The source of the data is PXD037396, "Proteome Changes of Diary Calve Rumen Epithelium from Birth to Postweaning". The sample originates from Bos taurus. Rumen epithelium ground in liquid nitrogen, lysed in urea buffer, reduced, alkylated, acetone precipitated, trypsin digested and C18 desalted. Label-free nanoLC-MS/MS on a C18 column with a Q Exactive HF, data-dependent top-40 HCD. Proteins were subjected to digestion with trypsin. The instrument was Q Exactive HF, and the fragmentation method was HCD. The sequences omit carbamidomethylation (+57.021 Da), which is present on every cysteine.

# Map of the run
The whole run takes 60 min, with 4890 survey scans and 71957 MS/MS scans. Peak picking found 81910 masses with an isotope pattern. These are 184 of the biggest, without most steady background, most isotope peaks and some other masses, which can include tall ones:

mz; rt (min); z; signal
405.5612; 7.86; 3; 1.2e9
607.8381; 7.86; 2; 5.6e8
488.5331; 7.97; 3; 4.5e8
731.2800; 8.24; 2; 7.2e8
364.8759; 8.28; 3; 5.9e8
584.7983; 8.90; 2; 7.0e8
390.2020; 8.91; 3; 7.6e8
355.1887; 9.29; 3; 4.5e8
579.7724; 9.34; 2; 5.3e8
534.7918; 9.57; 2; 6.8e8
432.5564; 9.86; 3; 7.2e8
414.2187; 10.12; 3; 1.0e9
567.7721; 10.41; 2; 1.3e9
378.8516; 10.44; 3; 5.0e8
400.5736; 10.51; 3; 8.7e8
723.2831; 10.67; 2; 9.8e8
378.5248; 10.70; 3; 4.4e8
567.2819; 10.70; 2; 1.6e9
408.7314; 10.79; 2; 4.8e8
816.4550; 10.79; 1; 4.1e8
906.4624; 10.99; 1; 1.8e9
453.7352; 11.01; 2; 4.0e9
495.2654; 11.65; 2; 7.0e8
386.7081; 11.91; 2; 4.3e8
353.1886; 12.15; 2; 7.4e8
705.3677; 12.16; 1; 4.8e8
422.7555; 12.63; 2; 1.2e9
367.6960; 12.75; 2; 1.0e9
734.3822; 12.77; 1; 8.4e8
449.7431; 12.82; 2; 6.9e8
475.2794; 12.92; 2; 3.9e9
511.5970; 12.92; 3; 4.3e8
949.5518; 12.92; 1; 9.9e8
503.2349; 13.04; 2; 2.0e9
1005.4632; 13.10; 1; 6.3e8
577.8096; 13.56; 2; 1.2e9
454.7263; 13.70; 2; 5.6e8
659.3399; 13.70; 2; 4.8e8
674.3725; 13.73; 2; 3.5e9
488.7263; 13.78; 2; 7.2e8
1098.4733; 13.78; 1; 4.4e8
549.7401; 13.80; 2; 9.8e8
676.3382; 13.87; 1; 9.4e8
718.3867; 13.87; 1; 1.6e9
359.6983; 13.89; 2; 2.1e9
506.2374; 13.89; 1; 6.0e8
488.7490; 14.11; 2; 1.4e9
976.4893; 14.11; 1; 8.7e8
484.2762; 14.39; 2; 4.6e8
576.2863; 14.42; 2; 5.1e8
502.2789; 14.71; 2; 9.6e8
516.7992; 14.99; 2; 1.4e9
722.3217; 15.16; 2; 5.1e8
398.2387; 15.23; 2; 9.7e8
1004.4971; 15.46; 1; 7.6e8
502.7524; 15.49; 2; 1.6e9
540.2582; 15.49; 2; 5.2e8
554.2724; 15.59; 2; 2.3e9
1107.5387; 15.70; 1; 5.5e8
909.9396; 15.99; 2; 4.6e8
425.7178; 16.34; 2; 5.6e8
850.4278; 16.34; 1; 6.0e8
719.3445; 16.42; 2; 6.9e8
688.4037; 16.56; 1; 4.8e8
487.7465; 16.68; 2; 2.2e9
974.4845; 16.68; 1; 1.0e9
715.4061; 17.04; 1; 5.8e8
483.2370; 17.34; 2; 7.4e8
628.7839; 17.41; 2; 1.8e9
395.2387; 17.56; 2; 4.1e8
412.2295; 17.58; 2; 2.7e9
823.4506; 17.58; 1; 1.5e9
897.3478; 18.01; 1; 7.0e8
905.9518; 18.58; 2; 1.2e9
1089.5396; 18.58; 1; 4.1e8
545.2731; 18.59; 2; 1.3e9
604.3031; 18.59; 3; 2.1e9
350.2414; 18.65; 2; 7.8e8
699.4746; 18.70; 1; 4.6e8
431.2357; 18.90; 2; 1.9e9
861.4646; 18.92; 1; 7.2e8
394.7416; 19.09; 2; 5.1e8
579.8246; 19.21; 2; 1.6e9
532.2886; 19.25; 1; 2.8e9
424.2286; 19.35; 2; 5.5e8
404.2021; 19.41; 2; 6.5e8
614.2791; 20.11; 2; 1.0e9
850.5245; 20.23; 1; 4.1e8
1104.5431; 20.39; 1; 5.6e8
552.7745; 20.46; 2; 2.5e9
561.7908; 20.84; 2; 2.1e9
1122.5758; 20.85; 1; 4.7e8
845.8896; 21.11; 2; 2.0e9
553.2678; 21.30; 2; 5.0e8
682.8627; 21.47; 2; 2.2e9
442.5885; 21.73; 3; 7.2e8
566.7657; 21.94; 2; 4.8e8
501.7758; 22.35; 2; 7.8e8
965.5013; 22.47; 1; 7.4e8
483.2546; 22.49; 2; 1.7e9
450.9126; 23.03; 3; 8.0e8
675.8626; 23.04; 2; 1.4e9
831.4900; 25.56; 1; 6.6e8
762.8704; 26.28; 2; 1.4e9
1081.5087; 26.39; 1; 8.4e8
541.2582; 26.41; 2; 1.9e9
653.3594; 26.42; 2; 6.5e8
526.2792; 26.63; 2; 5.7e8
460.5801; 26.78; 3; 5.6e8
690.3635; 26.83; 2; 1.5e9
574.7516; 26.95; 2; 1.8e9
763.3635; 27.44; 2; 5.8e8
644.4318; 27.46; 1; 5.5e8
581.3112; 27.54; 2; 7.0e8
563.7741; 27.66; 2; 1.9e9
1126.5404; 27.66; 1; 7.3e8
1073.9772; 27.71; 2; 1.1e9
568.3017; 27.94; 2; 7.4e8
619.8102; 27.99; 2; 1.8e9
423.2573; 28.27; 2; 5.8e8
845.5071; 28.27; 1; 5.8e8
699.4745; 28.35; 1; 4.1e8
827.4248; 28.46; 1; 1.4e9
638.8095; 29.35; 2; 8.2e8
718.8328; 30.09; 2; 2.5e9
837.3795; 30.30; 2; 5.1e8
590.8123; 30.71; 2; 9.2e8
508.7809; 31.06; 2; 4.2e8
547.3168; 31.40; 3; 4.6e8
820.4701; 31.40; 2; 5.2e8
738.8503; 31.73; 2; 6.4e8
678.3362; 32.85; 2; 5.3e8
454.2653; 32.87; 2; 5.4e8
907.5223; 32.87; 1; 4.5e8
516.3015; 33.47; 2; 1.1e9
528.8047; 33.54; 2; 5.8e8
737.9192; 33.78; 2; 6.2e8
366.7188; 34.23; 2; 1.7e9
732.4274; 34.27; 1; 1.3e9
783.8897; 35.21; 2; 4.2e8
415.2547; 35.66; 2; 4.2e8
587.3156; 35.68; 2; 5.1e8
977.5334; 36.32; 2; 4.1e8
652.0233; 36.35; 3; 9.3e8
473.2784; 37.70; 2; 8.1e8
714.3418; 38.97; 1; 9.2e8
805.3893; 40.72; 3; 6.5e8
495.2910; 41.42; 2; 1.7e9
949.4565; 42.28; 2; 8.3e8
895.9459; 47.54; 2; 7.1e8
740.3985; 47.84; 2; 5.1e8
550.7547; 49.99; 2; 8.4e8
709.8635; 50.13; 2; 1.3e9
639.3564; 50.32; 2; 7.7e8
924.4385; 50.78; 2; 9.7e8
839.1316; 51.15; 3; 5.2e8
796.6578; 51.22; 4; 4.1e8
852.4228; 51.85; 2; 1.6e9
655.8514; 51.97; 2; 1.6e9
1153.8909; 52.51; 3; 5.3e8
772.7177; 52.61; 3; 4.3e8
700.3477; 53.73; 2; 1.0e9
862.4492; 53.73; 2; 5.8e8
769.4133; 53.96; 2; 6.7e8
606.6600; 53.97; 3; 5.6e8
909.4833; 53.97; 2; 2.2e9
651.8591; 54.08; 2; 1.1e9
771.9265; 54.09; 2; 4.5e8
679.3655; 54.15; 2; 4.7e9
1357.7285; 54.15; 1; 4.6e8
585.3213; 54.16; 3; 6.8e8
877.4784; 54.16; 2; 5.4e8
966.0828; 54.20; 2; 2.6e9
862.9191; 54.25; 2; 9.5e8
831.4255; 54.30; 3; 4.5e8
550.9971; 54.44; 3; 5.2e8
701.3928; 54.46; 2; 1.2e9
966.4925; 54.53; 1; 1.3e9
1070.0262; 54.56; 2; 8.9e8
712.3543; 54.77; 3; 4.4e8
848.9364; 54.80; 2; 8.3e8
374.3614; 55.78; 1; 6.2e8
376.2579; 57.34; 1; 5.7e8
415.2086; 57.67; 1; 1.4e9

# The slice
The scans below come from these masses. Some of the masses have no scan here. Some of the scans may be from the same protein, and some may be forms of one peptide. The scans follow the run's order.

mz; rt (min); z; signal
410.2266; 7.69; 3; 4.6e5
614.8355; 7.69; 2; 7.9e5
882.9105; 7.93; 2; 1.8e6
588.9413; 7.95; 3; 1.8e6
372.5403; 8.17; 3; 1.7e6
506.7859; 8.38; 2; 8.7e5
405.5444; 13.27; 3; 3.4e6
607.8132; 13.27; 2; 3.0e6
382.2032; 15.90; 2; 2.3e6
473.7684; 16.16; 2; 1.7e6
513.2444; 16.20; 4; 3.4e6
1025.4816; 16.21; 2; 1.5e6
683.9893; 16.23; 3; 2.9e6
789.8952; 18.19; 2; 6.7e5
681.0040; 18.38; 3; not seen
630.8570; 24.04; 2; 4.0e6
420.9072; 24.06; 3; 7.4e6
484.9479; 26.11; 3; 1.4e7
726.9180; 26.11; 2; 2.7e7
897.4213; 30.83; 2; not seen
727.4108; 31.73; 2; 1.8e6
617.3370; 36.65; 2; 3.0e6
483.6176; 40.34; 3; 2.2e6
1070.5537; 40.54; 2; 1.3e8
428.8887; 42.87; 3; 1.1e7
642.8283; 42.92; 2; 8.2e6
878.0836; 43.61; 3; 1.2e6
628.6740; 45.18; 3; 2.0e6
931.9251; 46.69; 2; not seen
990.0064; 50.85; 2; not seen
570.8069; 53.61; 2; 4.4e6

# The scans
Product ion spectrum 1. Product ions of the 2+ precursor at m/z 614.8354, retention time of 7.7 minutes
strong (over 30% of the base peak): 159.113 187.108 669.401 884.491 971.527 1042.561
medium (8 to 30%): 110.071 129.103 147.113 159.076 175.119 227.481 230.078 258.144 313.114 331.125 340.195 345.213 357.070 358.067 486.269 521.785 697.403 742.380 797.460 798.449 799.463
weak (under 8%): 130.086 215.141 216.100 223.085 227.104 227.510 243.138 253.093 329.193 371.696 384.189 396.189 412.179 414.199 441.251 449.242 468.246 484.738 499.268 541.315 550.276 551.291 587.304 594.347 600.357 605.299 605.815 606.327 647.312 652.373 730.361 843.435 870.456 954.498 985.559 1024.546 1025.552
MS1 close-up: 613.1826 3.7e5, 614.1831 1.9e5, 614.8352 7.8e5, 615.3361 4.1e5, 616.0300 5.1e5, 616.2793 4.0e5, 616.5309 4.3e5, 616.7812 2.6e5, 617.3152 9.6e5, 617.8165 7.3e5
Possible sequences: {"SVASSQPARPTK": "confident, 99%"}
Protein: Zona occludens protein 1 (TJP1, A0AAA9S4Y0)
What each peak is:
m/z 129.103: y1-H2O
m/z 130.086: y1-NH3
m/z 147.113: y1
m/z 159.076: AS internal
m/z 159.113: a2
m/z 187.108: b2
m/z 216.100: SQ internal
m/z 258.144: b3
m/z 345.213: y3
m/z 384.189: SQPA internal
m/z 414.199: b5-H2O
m/z 486.269: y9 2+
m/z 521.785: y10 2+
m/z 606.327: parent-NH3 2+
m/z 652.373: y6-NH3
m/z 669.401: y6
m/z 797.460: y7
m/z 884.491: y8
m/z 954.498: y9-NH3
m/z 971.527: y9
m/z 1024.546: y10-H2O
m/z 1042.561: y10

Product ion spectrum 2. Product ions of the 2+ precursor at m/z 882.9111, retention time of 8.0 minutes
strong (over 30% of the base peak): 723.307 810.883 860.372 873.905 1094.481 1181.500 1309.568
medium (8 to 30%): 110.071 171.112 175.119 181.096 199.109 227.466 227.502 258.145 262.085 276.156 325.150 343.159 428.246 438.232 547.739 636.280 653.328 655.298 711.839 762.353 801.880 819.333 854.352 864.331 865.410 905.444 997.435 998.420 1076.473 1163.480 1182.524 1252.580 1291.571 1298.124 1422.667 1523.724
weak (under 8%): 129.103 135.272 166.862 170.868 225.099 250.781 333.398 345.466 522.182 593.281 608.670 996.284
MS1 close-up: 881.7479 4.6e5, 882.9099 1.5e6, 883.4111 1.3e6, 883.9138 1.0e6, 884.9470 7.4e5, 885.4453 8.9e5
Possible sequences: {"GSPTLGASPHHSSSGEEK": "confident, 99%"}
Protein: Rab11 family-interacting protein 5 (RAB11FIP5, E1BNE5)
What each peak is:
m/z 110.071: Imm-H
m/z 129.103: y1-H2O
m/z 171.112: LG internal
m/z 181.096: PT-H2O internal
m/z 199.109: PT internal
m/z 225.099: HS internal
m/z 258.145: y2-H2O
m/z 276.156: y2
m/z 325.150: b4-H2O
m/z 343.159: b4
m/z 438.232: b5-H2O
m/z 547.739: y10 2+
m/z 636.280: y6
m/z 653.328: b8-H2O
m/z 655.298: y13 2+
m/z 711.839: y14 2+
m/z 723.307: y7
m/z 762.353: y15 2+
m/z 801.880: y16-H2O 2+
m/z 810.883: y16 2+
m/z 860.372: y8
m/z 873.905: parent-H2O 2+
m/z 905.444: b10
m/z 997.435: y9
m/z 1076.473: y10-H2O
m/z 1094.481: y10
m/z 1181.500: y11
m/z 1252.580: y12
m/z 1291.571: y13-H2O
m/z 1309.568: y13
m/z 1422.667: y14
m/z 1523.724: y15

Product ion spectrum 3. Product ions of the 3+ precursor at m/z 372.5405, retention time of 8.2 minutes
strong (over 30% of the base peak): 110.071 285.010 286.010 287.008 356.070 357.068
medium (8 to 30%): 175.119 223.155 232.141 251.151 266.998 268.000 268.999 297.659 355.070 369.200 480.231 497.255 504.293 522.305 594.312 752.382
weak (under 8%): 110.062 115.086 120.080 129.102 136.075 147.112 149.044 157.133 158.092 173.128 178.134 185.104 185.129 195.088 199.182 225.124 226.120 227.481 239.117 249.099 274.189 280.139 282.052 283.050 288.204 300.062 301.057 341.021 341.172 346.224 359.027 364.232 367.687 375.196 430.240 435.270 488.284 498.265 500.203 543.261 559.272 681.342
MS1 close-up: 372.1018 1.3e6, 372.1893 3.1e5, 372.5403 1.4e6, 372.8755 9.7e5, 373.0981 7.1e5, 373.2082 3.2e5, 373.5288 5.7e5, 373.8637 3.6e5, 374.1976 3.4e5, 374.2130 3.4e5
Possible sequences: {"HLLASPQHGR": "confident, 99%"}
Protein: NBAS subunit of NRZ tethering complex (NBAS, A0A3Q1MF39)
What each peak is:
m/z 110.071: Imm-H
m/z 158.092: y1-NH3
m/z 175.119: y1
m/z 185.104: y3 2+
m/z 223.155: a2
m/z 232.141: y2
m/z 251.151: b2
m/z 297.659: y5 2+
m/z 341.172: y6 2+
m/z 346.224: b3-H2O
m/z 364.232: b3
m/z 367.687: y7-H2O 2+
m/z 369.200: y3
m/z 435.270: b4
m/z 480.231: y4-NH3
m/z 497.255: y4
m/z 504.293: b5-H2O
m/z 522.305: b5
m/z 594.312: y5
m/z 681.342: y6
m/z 752.382: y7

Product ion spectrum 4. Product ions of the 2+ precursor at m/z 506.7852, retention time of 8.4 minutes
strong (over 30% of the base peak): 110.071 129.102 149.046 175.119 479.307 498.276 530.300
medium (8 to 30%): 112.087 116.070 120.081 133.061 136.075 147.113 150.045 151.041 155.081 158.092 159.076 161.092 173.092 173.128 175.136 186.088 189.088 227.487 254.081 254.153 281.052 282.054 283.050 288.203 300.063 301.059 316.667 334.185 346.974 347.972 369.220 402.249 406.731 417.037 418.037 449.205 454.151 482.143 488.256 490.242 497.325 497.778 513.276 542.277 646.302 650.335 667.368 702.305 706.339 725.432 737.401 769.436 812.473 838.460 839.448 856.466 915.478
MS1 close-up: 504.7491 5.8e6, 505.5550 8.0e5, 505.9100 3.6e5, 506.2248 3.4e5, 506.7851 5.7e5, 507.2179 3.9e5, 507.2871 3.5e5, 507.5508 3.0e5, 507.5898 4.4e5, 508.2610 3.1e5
Possible sequences: {"RSPALGAANR": "probable, 90%"}
Protein: Lactoperoxidase (LPO, P80025)
What each peak is:
m/z 112.087: Imm-R-NH3
m/z 158.092: y1-NH3
m/z 175.119: y1
m/z 254.153: b5-H2O 2+
m/z 488.256: y5
m/z 497.778: parent-H2O 2+
m/z 498.276: parent-NH3 2+
m/z 769.436: y8
m/z 838.460: b9
m/z 839.448: y9-NH3
m/z 856.466: y9

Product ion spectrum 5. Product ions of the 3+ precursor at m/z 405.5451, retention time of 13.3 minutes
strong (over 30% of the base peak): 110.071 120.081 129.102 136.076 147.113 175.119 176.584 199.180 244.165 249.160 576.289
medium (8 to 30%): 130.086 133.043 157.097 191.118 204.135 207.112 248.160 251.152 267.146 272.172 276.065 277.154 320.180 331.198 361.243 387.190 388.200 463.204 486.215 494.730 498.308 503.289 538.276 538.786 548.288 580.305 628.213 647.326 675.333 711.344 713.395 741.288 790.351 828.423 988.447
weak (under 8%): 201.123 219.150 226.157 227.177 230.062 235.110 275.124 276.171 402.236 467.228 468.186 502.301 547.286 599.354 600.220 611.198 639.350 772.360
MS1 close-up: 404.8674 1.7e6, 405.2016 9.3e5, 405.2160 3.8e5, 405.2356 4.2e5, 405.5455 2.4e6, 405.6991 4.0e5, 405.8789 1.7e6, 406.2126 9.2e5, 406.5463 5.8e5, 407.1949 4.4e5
Possible sequences: {"LICDNTHITK": "confident, 99%"}
Protein: Lactoperoxidase (LPO, P80025)
What each peak is:
m/z 110.071: Imm-H
m/z 129.102: y1-H2O
m/z 130.086: y1-NH3
m/z 133.043: Imm-C(cam)
m/z 147.113: y1
m/z 199.180: a2
m/z 227.177: b2
m/z 248.160: y2
m/z 361.243: y3
m/z 468.186: DNTH internal
m/z 486.215: y8-NH3 2+
m/z 494.730: y8 2+
m/z 498.308: y4
m/z 599.354: y5
m/z 713.395: y6
m/z 828.423: y7
m/z 988.447: y8

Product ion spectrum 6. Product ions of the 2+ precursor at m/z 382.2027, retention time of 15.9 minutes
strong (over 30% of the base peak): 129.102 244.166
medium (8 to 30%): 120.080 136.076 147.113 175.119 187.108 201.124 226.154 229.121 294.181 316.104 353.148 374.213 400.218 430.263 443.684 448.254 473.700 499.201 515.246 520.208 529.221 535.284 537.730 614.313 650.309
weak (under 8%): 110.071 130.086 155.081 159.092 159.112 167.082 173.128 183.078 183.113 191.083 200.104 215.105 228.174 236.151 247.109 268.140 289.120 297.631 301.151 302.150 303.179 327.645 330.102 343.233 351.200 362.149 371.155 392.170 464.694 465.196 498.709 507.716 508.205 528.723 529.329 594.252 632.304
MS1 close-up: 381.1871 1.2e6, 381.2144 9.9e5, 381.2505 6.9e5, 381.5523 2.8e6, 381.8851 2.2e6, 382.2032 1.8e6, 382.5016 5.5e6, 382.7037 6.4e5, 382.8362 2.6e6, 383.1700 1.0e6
Possible sequences: {"IDSPGFK": "confident, 99%"}
Protein: Zona occludens protein 1 (TJP1, A0AAA9S4Y0)
What each peak is:
m/z 120.080: Imm-F
m/z 129.102: y1-H2O
m/z 130.086: y1-NH3
m/z 147.113: y1
m/z 201.124: a2
m/z 229.121: b2
m/z 294.181: y2
m/z 302.150: PGF internal
m/z 351.200: y3
m/z 448.254: y4
m/z 535.284: y5
m/z 632.304: y6-H2O
m/z 650.309: y6

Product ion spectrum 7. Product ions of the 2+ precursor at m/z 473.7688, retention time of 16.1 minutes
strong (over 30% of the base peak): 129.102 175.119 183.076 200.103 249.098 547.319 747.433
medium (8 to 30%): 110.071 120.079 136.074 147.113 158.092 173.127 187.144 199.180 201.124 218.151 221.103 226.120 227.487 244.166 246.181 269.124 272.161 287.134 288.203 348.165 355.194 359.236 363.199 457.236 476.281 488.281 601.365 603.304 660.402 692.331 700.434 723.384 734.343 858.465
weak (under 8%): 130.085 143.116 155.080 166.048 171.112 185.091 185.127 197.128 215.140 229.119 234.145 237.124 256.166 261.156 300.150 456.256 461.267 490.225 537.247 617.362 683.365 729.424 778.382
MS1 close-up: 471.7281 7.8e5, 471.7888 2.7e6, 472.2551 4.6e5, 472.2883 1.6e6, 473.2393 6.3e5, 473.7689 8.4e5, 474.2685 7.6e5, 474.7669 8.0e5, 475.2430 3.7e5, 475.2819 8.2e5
Possible sequences: {"AQSLAITSR": "confident, 99%"}
Protein: Cilia- and flagella-associated protein 53 (MBD1, A0AAA9SCN9)
What each peak is:
m/z 158.092: y1-NH3
m/z 173.127: SL-CO internal
m/z 175.119: y1
m/z 183.076: b2-NH3
m/z 185.127: LA internal
m/z 187.144: IT-CO internal
m/z 197.128: IT-H2O internal
m/z 200.103: b2
m/z 201.124: SL internal
m/z 215.140: IT internal
m/z 269.124: b3-H2O
m/z 272.161: SLA internal
m/z 287.134: b3
m/z 363.199: y3
m/z 476.281: y4
m/z 547.319: y5
m/z 660.402: y6
m/z 729.424: y7-H2O
m/z 747.433: y7
m/z 858.465: y8-NH3

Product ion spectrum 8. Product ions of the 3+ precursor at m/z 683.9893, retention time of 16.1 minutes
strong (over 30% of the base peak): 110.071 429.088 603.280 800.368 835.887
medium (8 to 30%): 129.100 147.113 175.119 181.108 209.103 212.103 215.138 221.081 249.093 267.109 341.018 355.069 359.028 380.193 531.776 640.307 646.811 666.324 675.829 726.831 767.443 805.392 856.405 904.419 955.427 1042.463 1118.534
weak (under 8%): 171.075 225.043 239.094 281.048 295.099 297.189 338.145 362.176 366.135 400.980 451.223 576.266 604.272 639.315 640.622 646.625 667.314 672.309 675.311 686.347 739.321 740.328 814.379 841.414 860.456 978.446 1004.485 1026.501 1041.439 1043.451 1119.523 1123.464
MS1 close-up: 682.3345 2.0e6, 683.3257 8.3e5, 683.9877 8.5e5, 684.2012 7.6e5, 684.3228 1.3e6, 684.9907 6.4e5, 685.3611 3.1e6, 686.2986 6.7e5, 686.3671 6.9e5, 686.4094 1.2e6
Possible sequences: {"LEHAFCTETRPYNQGAR": "confident, 99%"}
Protein: Methylthioribose-1-phosphate isomerase (MRI1, Q2NL31)
What each peak is:
m/z 110.071: Imm-H
m/z 175.119: y1
m/z 181.108: HA-CO internal
m/z 209.103: HA internal
m/z 215.138: a2
m/z 267.109: EH internal
m/z 338.145: EHA internal
m/z 362.176: b3-H2O
m/z 380.193: b3
m/z 451.223: b4
m/z 531.776: y9 2+
m/z 603.280: y15 3+
m/z 646.811: y11 2+
m/z 726.831: y12 2+
m/z 740.328: b6-H2O
m/z 800.368: y13 2+
m/z 805.392: y7
m/z 835.887: y14 2+
m/z 904.419: y15 2+

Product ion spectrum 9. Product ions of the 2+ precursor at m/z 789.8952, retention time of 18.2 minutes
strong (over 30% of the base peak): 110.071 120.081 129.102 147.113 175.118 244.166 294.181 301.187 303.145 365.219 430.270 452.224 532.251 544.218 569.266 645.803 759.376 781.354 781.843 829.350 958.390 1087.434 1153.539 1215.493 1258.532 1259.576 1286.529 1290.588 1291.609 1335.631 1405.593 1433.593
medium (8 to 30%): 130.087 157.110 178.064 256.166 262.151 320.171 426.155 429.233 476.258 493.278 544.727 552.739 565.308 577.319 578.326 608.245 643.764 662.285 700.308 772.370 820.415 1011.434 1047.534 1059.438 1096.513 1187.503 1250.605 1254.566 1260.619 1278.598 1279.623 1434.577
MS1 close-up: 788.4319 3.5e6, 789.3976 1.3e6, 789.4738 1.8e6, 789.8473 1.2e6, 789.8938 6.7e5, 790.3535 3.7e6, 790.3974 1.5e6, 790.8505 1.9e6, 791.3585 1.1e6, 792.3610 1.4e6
Possible sequences: {"YRPDVQPYSTAGPK": "probable, 90%"}
Protein: Zona occludens protein 1 (TJP1, A0AAA9S4Y0)
What each peak is:
m/z 129.102: y1-H2O
m/z 130.087: y1-NH3
m/z 147.113: y1
m/z 244.166: y2
m/z 301.187: y3
m/z 303.145: b2-NH3
m/z 320.171: b2
m/z 532.251: b4
m/z 759.376: b6
m/z 820.415: y8
m/z 1047.534: y10
m/z 1278.598: b11
m/z 1335.631: b12
Probably co-isolated: RPAEDMEEEQAFK [z=2] - y2 294.181, y3 365.219, y4 493.278, b5 569.266, b6 700.308, b7 829.350, b8 958.390, b9 1087.434, b10 1215.493, b11 1286.529, b12 1433.593

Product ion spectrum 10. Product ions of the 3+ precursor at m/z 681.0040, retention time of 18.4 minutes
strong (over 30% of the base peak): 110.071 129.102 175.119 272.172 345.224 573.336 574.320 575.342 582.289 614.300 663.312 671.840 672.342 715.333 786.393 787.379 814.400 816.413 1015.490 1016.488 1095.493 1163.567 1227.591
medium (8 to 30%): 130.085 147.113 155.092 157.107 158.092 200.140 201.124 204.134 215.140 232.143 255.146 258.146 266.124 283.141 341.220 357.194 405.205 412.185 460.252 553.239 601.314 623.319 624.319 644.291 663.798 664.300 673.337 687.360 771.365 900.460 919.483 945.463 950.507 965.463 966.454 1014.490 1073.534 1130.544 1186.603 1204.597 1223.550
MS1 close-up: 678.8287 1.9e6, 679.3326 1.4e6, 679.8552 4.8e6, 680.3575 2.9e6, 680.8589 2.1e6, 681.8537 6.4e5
Possible sequences: {"RPSSSEAVPGQEELSSQPR": "confident, 99%"}
Protein: Rab11 family-interacting protein 5 (RAB11FIP5, E1BNE5)
What each peak is:
m/z 157.107: y1-H2O
m/z 158.092: y1-NH3
m/z 175.119: y1
m/z 255.146: y2-NH3
m/z 272.172: y2
m/z 283.141: PGQ internal
m/z 412.185: PGQE internal
m/z 614.300: y11 2+
m/z 644.291: b6
m/z 715.333: b7
m/z 814.400: b8
m/z 816.413: y7
m/z 945.463: y8
m/z 1073.534: y9
m/z 1130.544: y10
m/z 1227.591: y11
Probably co-isolated: HQEGEIFDTER [z=2] - b2 266.124, y3 405.205, y8 966.454, y9 1095.493, y10 1223.550

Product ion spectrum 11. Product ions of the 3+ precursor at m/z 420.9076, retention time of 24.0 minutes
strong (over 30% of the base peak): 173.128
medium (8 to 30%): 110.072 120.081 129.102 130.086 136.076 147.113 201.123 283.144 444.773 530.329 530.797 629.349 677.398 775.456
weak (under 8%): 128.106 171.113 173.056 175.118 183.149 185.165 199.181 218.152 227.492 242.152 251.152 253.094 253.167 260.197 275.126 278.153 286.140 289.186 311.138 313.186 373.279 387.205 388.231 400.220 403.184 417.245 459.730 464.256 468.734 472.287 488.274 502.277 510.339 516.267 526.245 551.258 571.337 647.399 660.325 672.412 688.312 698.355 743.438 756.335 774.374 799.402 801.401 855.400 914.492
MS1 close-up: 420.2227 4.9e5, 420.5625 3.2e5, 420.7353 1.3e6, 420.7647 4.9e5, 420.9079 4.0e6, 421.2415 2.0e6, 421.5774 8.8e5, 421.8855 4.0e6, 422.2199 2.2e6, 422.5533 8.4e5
Possible sequences: {"SIGDLGAHHLLK": "confident, 99%"}
Protein: Methylthioribose-1-phosphate isomerase (MRI1, Q2NL31)
What each peak is:
m/z 110.072: Imm-H
m/z 129.102: y1-H2O
m/z 130.086: y1-NH3
m/z 147.113: y1
m/z 171.113: IG internal
m/z 173.056: GD internal
m/z 173.128: a2
m/z 201.123: b2
m/z 251.152: HL internal
m/z 260.197: y2
m/z 275.126: HH internal
m/z 286.140: IGD internal
m/z 373.279: y3
m/z 388.231: y7 2+
m/z 403.184: GAHH internal
m/z 444.773: y8 2+
m/z 510.339: y4
m/z 530.797: y10 2+
m/z 647.399: y5
m/z 775.456: y7

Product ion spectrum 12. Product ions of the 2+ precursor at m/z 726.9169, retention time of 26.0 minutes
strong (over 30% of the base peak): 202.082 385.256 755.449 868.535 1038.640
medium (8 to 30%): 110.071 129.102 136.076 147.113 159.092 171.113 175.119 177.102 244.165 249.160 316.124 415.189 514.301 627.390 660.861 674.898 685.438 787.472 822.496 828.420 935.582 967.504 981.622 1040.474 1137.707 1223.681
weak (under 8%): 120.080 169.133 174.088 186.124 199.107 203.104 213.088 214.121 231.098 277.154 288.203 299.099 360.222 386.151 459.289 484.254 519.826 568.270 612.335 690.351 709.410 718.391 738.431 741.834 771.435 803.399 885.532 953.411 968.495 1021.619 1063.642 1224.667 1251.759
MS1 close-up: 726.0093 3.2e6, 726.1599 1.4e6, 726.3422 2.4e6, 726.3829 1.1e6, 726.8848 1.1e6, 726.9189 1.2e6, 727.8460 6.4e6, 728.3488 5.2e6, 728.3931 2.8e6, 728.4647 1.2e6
Possible sequences: {"NSNVGLIQLNRPK": "confident, 99%"}
Protein: Enoyl-CoA hydratase, mitochondrial (ECHS1, Q58DM8)
What each peak is:
m/z 129.102: y1-H2O
m/z 147.113: y1
m/z 171.113: GL internal
m/z 174.088: a2
m/z 202.082: b2
m/z 244.165: y2
m/z 299.099: b3-NH3
m/z 316.124: b3
m/z 415.189: b4
m/z 514.301: y4
m/z 519.826: y9 2+
m/z 568.270: b6-NH3
m/z 627.390: y5
m/z 718.391: parent-NH3 2+
m/z 738.431: y6-NH3
m/z 755.449: y6
m/z 868.535: y7
m/z 981.622: y8
m/z 1021.619: y9-NH3
m/z 1038.640: y9
m/z 1137.707: y10
m/z 1251.759: y11

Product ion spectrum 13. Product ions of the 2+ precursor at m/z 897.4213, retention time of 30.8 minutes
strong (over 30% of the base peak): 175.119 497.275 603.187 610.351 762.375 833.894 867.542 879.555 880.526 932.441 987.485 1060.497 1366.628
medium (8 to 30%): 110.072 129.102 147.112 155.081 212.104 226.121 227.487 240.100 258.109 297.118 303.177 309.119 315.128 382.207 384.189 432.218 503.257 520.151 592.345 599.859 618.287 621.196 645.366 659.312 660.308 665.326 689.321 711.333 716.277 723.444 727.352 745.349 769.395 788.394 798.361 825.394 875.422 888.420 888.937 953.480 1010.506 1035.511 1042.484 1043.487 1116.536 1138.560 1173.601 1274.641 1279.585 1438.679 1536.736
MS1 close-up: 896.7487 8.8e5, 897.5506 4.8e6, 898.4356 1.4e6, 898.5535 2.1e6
Possible sequences: {"EQGLSYEPQPPYTER": "confident, 99%"}
Protein: Zona occludens protein 1 (TJP1, A0AAA9S4Y0)
What each peak is:
m/z 175.119: y1
m/z 240.100: b2-H2O
m/z 258.109: b2
m/z 297.118: b3-H2O
m/z 315.128: b3
m/z 660.308: b6-H2O
m/z 665.326: y5
m/z 745.349: y6-NH3
m/z 762.375: y6
m/z 888.420: parent-H2O 2+
m/z 987.485: y8
m/z 1116.536: y9
m/z 1279.585: y10
m/z 1366.628: y11
m/z 1536.736: y13

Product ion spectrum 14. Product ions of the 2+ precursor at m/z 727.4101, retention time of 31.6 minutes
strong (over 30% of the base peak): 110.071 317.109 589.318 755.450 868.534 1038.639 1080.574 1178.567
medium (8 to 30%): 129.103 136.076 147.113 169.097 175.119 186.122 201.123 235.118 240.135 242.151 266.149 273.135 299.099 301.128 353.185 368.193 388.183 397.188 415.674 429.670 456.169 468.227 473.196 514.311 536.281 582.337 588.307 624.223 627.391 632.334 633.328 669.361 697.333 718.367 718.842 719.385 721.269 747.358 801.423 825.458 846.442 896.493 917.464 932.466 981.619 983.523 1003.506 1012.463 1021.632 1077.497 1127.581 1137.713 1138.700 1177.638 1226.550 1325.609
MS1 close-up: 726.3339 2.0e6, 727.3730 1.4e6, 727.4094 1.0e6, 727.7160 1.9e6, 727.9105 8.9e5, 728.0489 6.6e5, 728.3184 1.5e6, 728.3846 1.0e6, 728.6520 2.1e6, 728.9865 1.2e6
Relative to scan 12, this peptide measures about 0.99 Da heavier. Shared peaks include scan 12's y1, y4, y5, y6, y7, y8, y9 and y10. Shifted by that mass: that scan's b3 to 317.109.
Possible sequences: {"N(+0.98)SNVGLIQLNRPK": "possible, 50%", "NSN(+0.98)VGLIQLNRPK": "possible, 50%"}
These differ only in where the modification sits.
Protein: Enoyl-CoA hydratase, mitochondrial (ECHS1, Q58DM8)
What each peak is for the leading candidate:
m/z 129.103: y1-H2O
m/z 147.113: y1
m/z 299.099: b3-H2O
m/z 317.109: b3
m/z 456.169: b5-NH3
m/z 473.196: b5
m/z 514.311: y4
m/z 627.391: y5
m/z 755.450: y6
m/z 868.534: y7
m/z 981.619: y8
m/z 1038.639: y9
m/z 1137.713: y10

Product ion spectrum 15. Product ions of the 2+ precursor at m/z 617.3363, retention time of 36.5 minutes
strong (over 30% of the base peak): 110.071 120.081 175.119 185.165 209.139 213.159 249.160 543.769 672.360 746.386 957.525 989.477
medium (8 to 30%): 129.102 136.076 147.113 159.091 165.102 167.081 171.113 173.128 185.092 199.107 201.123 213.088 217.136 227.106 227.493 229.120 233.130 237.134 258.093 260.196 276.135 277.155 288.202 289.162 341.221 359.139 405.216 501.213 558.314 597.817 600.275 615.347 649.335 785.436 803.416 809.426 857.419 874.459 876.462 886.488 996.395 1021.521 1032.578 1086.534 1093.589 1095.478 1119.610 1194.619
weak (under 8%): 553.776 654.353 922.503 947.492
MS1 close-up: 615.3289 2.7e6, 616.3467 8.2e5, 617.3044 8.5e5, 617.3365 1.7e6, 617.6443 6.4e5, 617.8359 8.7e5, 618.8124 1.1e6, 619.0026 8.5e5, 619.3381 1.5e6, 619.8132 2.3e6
Possible sequences: {"YLATLNFVHR": "probable, 95%"}
Protein: Tyrosine-protein kinase receptor (DDR1, A0AAF6DMB3)
What each peak is:
m/z 110.071: Imm-H
m/z 120.081: Imm-F
m/z 136.076: Imm-Y
m/z 175.119: y1
m/z 249.160: a2
m/z 277.155: b2
m/z 558.314: y4
m/z 672.360: y5
m/z 785.436: y6
m/z 886.488: y7
m/z 922.503: b8
m/z 957.525: y8

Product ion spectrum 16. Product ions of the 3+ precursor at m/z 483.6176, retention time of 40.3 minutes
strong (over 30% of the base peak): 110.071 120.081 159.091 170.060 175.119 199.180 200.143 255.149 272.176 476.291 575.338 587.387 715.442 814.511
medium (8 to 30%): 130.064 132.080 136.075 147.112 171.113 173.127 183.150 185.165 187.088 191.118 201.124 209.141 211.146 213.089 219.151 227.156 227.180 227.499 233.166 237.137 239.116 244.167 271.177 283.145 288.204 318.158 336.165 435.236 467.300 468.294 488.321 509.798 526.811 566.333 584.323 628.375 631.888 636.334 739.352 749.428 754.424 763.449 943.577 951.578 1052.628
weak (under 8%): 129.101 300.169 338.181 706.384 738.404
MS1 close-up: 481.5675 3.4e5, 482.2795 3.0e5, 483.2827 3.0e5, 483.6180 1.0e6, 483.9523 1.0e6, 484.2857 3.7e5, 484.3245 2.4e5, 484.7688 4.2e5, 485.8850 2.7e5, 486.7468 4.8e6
Possible sequences: {"WLPTHVQVTVLR": "confident, 99%"}
Protein: Rab11 family-interacting protein 5 (RAB11FIP5, E1BNE5)
What each peak is:
m/z 110.071: Imm-H
m/z 159.091: Imm-W
m/z 173.127: VT-CO internal
m/z 175.119: y1
m/z 183.150: LP-CO internal
m/z 201.124: VT internal
m/z 209.141: HV-CO internal
m/z 211.146: LP internal
m/z 237.137: HV internal
m/z 239.116: TH internal
m/z 271.177: y2-NH3
m/z 272.176: a2
m/z 288.204: y2
m/z 300.169: b2
m/z 318.158: PTH-H2O internal
m/z 336.165: PTH internal
m/z 338.181: THV internal
m/z 435.236: PTHV internal
m/z 476.291: y8 2+
m/z 488.321: y4
m/z 526.811: y9 2+
m/z 566.333: y10-H2O 2+
m/z 575.338: y10 2+
m/z 587.387: y5
m/z 631.888: y11 2+
m/z 715.442: y6
m/z 814.511: y7
m/z 951.578: y8
m/z 1052.628: y9

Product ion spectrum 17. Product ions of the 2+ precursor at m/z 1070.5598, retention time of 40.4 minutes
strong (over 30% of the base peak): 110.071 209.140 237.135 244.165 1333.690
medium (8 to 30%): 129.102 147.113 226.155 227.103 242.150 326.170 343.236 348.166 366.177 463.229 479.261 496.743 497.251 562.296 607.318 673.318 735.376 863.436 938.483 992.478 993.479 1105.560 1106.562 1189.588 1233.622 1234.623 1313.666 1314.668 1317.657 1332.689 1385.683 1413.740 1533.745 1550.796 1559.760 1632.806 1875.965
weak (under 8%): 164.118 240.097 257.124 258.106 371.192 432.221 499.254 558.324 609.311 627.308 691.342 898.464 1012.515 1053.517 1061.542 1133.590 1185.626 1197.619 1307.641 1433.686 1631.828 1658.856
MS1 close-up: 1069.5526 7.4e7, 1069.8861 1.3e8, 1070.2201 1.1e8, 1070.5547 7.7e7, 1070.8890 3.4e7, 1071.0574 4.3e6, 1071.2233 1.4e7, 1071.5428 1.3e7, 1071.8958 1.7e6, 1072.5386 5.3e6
Possible sequences: {"LDHGALQALDARAFARCPR via the M+2 peak": "likely, 75%"}
Protein: Chondroadherin-like protein (CHADL, A0AAA9SLA7), if the peptide is right
What each peak is:
m/z 110.071: Imm-H
m/z 348.166: b3-H2O
m/z 366.177: b3
m/z 607.318: b6
m/z 735.376: b7
m/z 1105.560: b11
m/z 1106.562: b11 M+1
m/z 1332.689: b13
m/z 1333.690: b13 M+1
m/z 1550.796: b15

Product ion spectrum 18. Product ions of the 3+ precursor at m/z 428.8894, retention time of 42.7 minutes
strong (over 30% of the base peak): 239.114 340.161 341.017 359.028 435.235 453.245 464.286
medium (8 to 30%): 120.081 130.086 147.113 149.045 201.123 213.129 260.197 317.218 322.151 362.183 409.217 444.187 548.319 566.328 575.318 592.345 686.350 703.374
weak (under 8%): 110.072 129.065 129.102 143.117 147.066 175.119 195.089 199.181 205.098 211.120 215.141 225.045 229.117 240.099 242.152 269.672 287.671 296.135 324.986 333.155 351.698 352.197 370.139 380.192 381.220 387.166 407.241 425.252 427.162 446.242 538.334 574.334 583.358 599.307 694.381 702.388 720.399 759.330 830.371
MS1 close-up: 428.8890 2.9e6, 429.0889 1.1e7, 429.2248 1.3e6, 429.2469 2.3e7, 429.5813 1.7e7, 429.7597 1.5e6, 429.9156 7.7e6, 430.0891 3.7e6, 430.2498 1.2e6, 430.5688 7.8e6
Possible sequences: {"LLDIACWTHR": "probable, 90%"}
Protein: Cathepsin D (CTSD, P80209)
What each peak is:
m/z 110.072: Imm-H
m/z 175.119: y1
m/z 199.181: a2
m/z 599.307: y4
m/z 686.350: b6
m/z 759.330: y5
m/z 830.371: y6

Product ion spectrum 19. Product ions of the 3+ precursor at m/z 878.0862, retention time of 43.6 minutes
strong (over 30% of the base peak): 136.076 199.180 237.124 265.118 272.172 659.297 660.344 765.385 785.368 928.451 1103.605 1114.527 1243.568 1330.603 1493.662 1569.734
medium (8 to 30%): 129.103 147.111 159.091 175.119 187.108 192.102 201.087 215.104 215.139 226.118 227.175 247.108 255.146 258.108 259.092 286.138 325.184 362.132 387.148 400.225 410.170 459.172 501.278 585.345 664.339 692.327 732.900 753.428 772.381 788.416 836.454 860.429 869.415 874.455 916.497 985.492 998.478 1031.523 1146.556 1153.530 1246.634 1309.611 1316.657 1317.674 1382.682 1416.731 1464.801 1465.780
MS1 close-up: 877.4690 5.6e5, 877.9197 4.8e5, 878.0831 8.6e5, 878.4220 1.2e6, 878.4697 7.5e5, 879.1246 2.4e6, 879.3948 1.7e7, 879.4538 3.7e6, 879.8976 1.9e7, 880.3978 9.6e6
Possible sequences: {"LLTYEEQWPYYDDKQPYQPR": "confident, 99%"}
Protein: Zona occludens protein 1 (TJP1, A0AAA9S4Y0)
What each peak is:
m/z 136.076: Imm-Y
m/z 159.091: Imm-W
m/z 175.119: y1
m/z 192.102: y3-NH3 2+
m/z 199.180: a2
m/z 227.175: b2
m/z 255.146: y2-NH3
m/z 272.172: y2
m/z 387.148: EEQ internal
m/z 400.225: y3
m/z 660.344: y5
m/z 785.368: y12 2+
m/z 916.497: y7
m/z 1031.523: y8
m/z 1146.556: y9
m/z 1309.611: y10
m/z 1569.734: y12

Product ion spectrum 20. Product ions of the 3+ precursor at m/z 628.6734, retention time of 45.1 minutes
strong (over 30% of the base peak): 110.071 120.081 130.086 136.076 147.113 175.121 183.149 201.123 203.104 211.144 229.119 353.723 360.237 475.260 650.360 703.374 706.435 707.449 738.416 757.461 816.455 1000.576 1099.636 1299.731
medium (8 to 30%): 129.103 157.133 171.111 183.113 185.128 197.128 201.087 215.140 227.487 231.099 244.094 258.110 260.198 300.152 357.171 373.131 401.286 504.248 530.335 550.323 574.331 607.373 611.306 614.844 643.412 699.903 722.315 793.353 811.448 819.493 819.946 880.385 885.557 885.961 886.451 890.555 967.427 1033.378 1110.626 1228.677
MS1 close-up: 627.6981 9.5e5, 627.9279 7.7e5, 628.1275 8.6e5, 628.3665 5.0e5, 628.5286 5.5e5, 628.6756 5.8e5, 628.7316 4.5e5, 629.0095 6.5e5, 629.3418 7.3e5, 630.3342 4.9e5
Possible sequences: {"LDQEVAEVDKNIELLR": "confident, 99%"}
Protein: Tumor susceptibility 101 (TSG101, A0AAA9SNC1)
What each peak is:
m/z 175.121: y1
m/z 201.123: a2
m/z 229.119: b2
m/z 300.152: EVA internal
m/z 357.171: b3
m/z 401.286: y3
m/z 530.335: y4
m/z 550.323: y9 2+
m/z 614.844: y10 2+
m/z 643.412: y5
m/z 650.360: y11 2+
m/z 699.903: y12 2+
m/z 757.461: y6
m/z 819.946: y14-NH3 2+
m/z 885.557: y7
m/z 885.961: y15 2+
m/z 1000.576: y8
m/z 1099.636: y9
m/z 1228.677: y10
m/z 1299.731: y11

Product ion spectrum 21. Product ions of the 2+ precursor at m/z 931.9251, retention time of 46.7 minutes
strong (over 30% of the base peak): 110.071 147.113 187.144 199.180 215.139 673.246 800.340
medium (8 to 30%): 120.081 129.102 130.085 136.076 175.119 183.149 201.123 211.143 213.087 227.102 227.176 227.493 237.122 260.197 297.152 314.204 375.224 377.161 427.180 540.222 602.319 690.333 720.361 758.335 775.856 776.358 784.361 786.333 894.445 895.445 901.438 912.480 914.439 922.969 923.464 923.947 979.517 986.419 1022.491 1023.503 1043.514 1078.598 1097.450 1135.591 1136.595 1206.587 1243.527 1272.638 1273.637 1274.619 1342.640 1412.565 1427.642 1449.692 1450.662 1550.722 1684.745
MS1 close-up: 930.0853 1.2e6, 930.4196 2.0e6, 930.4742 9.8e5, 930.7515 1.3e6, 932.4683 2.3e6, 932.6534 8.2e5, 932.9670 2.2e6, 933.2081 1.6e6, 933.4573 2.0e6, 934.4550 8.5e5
Relative to scan 19, the neutral mass is about 769.40 Da lighter. Shared peaks include that scan's b2. Shifted by that mass: scan 19's y9 to 377.161 (y3 here), y10 to 540.222 (y4 here), y12 to 800.340 (y6 here).
Possible sequences: {"LLTYEEQWPYYDDK": "confident, 99%"}
Protein: Zona occludens protein 1 (TJP1, A0AAA9S4Y0)
What each peak is:
m/z 129.102: y1-H2O
m/z 130.085: y1-NH3
m/z 136.076: Imm-Y
m/z 147.113: y1
m/z 199.180: a2
m/z 227.176: b2
m/z 377.161: y3
m/z 540.222: y4
m/z 602.319: b5-H2O
m/z 800.340: y6
m/z 986.419: y7
m/z 1097.450: y8-NH3
m/z 1243.527: y9

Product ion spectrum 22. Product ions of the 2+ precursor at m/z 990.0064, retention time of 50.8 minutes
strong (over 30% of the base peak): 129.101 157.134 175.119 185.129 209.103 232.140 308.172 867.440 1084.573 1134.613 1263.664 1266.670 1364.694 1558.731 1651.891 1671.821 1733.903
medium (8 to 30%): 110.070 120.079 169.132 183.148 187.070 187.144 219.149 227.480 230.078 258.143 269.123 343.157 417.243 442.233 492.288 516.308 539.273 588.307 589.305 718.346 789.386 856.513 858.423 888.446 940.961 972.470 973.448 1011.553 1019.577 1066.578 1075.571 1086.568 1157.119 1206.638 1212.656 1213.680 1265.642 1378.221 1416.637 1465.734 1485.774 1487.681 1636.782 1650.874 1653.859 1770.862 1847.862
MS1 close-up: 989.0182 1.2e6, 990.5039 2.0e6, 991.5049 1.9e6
Possible sequences: {"AHVLAASVEQATENFLEK, carrying a sodium ion in place of a proton (+21.982 Da) at an undetermined site": "possible, 40%"}
Protein: Catenin alpha-1 (CTNNA1, Q3MHM6), if the peptide is right
What each peak is:
m/z 110.070: Imm-H
m/z 120.079: Imm-F
m/z 129.101: y1-H2O
m/z 209.103: b2
m/z 258.143: y2-H2O
m/z 308.172: b3
m/z 492.288: b5
m/z 539.273: b11 2+
m/z 973.448: y8
m/z 1416.637: y12
m/z 1487.681: y13
m/z 1558.731: y14
m/z 1671.821: y15
m/z 1770.862: y16

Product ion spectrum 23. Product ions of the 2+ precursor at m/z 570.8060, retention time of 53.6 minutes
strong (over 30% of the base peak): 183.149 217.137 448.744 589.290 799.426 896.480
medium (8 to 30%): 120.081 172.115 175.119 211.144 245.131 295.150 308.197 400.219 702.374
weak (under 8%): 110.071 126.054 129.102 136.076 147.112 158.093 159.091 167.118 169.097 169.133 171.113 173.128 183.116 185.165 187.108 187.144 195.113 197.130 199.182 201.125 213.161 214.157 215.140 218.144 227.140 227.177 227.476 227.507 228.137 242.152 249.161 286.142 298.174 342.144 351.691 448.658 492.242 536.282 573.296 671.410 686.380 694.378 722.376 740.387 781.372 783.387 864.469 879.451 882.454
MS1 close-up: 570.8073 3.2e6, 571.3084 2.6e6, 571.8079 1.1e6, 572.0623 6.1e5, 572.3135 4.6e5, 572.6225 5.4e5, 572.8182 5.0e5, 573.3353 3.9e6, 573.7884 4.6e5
Possible sequences: {"MLPPLPMWR": "confident, 99%"}
Protein: RNA-binding protein with serine-rich domain 1 (RNPS1, A6QR16)
What each peak is:
m/z 158.093: y1-NH3
m/z 159.091: Imm-W
m/z 167.118: PP-CO internal
m/z 175.119: y1
m/z 183.149: LP-CO internal
m/z 195.113: PP internal
m/z 211.144: LP internal
m/z 217.137: a2
m/z 245.131: b2
m/z 295.150: y4 2+
m/z 308.197: LPP internal
m/z 351.691: y5 2+
m/z 400.219: y6 2+
m/z 448.744: y7 2+
m/z 492.242: y3
m/z 589.290: y4
m/z 702.374: y5
m/z 799.426: y6
m/z 879.451: y7-NH3
m/z 896.480: y7

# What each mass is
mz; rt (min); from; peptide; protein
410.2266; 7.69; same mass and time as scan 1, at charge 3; SVASSQPARPTK; TJP1
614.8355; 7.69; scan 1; SVASSQPARPTK; TJP1
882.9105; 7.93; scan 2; GSPTLGASPHHSSSGEEK; RAB11FIP5
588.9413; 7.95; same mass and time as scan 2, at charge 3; GSPTLGASPHHSSSGEEK; RAB11FIP5
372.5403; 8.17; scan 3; HLLASPQHGR; NBAS
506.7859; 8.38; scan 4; RSPALGAANR; LPO
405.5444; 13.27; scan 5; LICDNTHITK; LPO
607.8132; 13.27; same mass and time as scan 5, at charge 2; LICDNTHITK; LPO
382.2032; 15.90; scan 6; IDSPGFK; TJP1
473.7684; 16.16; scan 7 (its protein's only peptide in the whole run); AQSLAITSR; MBD1 (rests on one peptide)
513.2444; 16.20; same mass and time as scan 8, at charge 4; LEHAFCTETRPYNQGAR; MRI1
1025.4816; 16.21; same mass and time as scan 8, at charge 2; LEHAFCTETRPYNQGAR; MRI1
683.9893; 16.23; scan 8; LEHAFCTETRPYNQGAR; MRI1
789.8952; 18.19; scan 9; YRPDVQPYSTAGPK; TJP1
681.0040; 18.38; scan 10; RPSSSEAVPGQEELSSQPR; RAB11FIP5
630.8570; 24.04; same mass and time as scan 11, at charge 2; SIGDLGAHHLLK; MRI1
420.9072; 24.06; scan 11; SIGDLGAHHLLK; MRI1
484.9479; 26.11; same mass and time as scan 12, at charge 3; NSNVGLIQLNRPK; ECHS1
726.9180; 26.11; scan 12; NSNVGLIQLNRPK; ECHS1
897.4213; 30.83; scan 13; EQGLSYEPQPPYTER; TJP1
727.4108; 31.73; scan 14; N(+0.98)SNVGLIQLNRPK (site uncertain); ECHS1
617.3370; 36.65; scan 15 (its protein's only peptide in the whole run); YLATLNFVHR; DDR1 (rests on one peptide)
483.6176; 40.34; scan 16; WLPTHVQVTVLR; RAB11FIP5
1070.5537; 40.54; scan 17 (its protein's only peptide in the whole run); LDHGALQALDARAFARCPR via the M+2 peak (uncertain); CHADL, if the peptide is right (rests on one peptide)
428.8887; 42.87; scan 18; LLDIACWTHR; CTSD
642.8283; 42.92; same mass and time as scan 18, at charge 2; LLDIACWTHR; CTSD
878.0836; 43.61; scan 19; LLTYEEQWPYYDDKQPYQPR; TJP1
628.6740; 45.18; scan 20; LDQEVAEVDKNIELLR; TSG101
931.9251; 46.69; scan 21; LLTYEEQWPYYDDK; TJP1
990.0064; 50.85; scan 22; AHVLAASVEQATENFLEK and a sodium ion in place of a proton (+21.982 Da), position not fixed by the fragments (only a guess); CTNNA1, if the peptide is right
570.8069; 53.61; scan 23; MLPPLPMWR; RNPS1

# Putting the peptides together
- Scans 1, 6, 9, 13, 19 and 21: 6 peptides of Zona occludens protein 1 (TJP1, A0AAA9S4Y0). These scans cover residues 267-278, 1002-1008, 1126-1140, 1176-1195 and 1255-1268 of its 1855 residues.
- Scans 2, 10 and 16: 3 peptides of Rab11 family-interacting protein 5 (RAB11FIP5, E1BNE5). These scans cover residues 16-27, 393-411 and 487-504 of its 1317 residues.
- Scans 4 and 5: 2 peptides of Lactoperoxidase (LPO, P80025). These scans cover residues 149-158 and 669-678 of its 712 residues.
- Scans 8 and 11: 2 peptides of Methylthioribose-1-phosphate isomerase (MRI1, Q2NL31). These scans cover residues 142-153 and 194-210 of its 358 residues.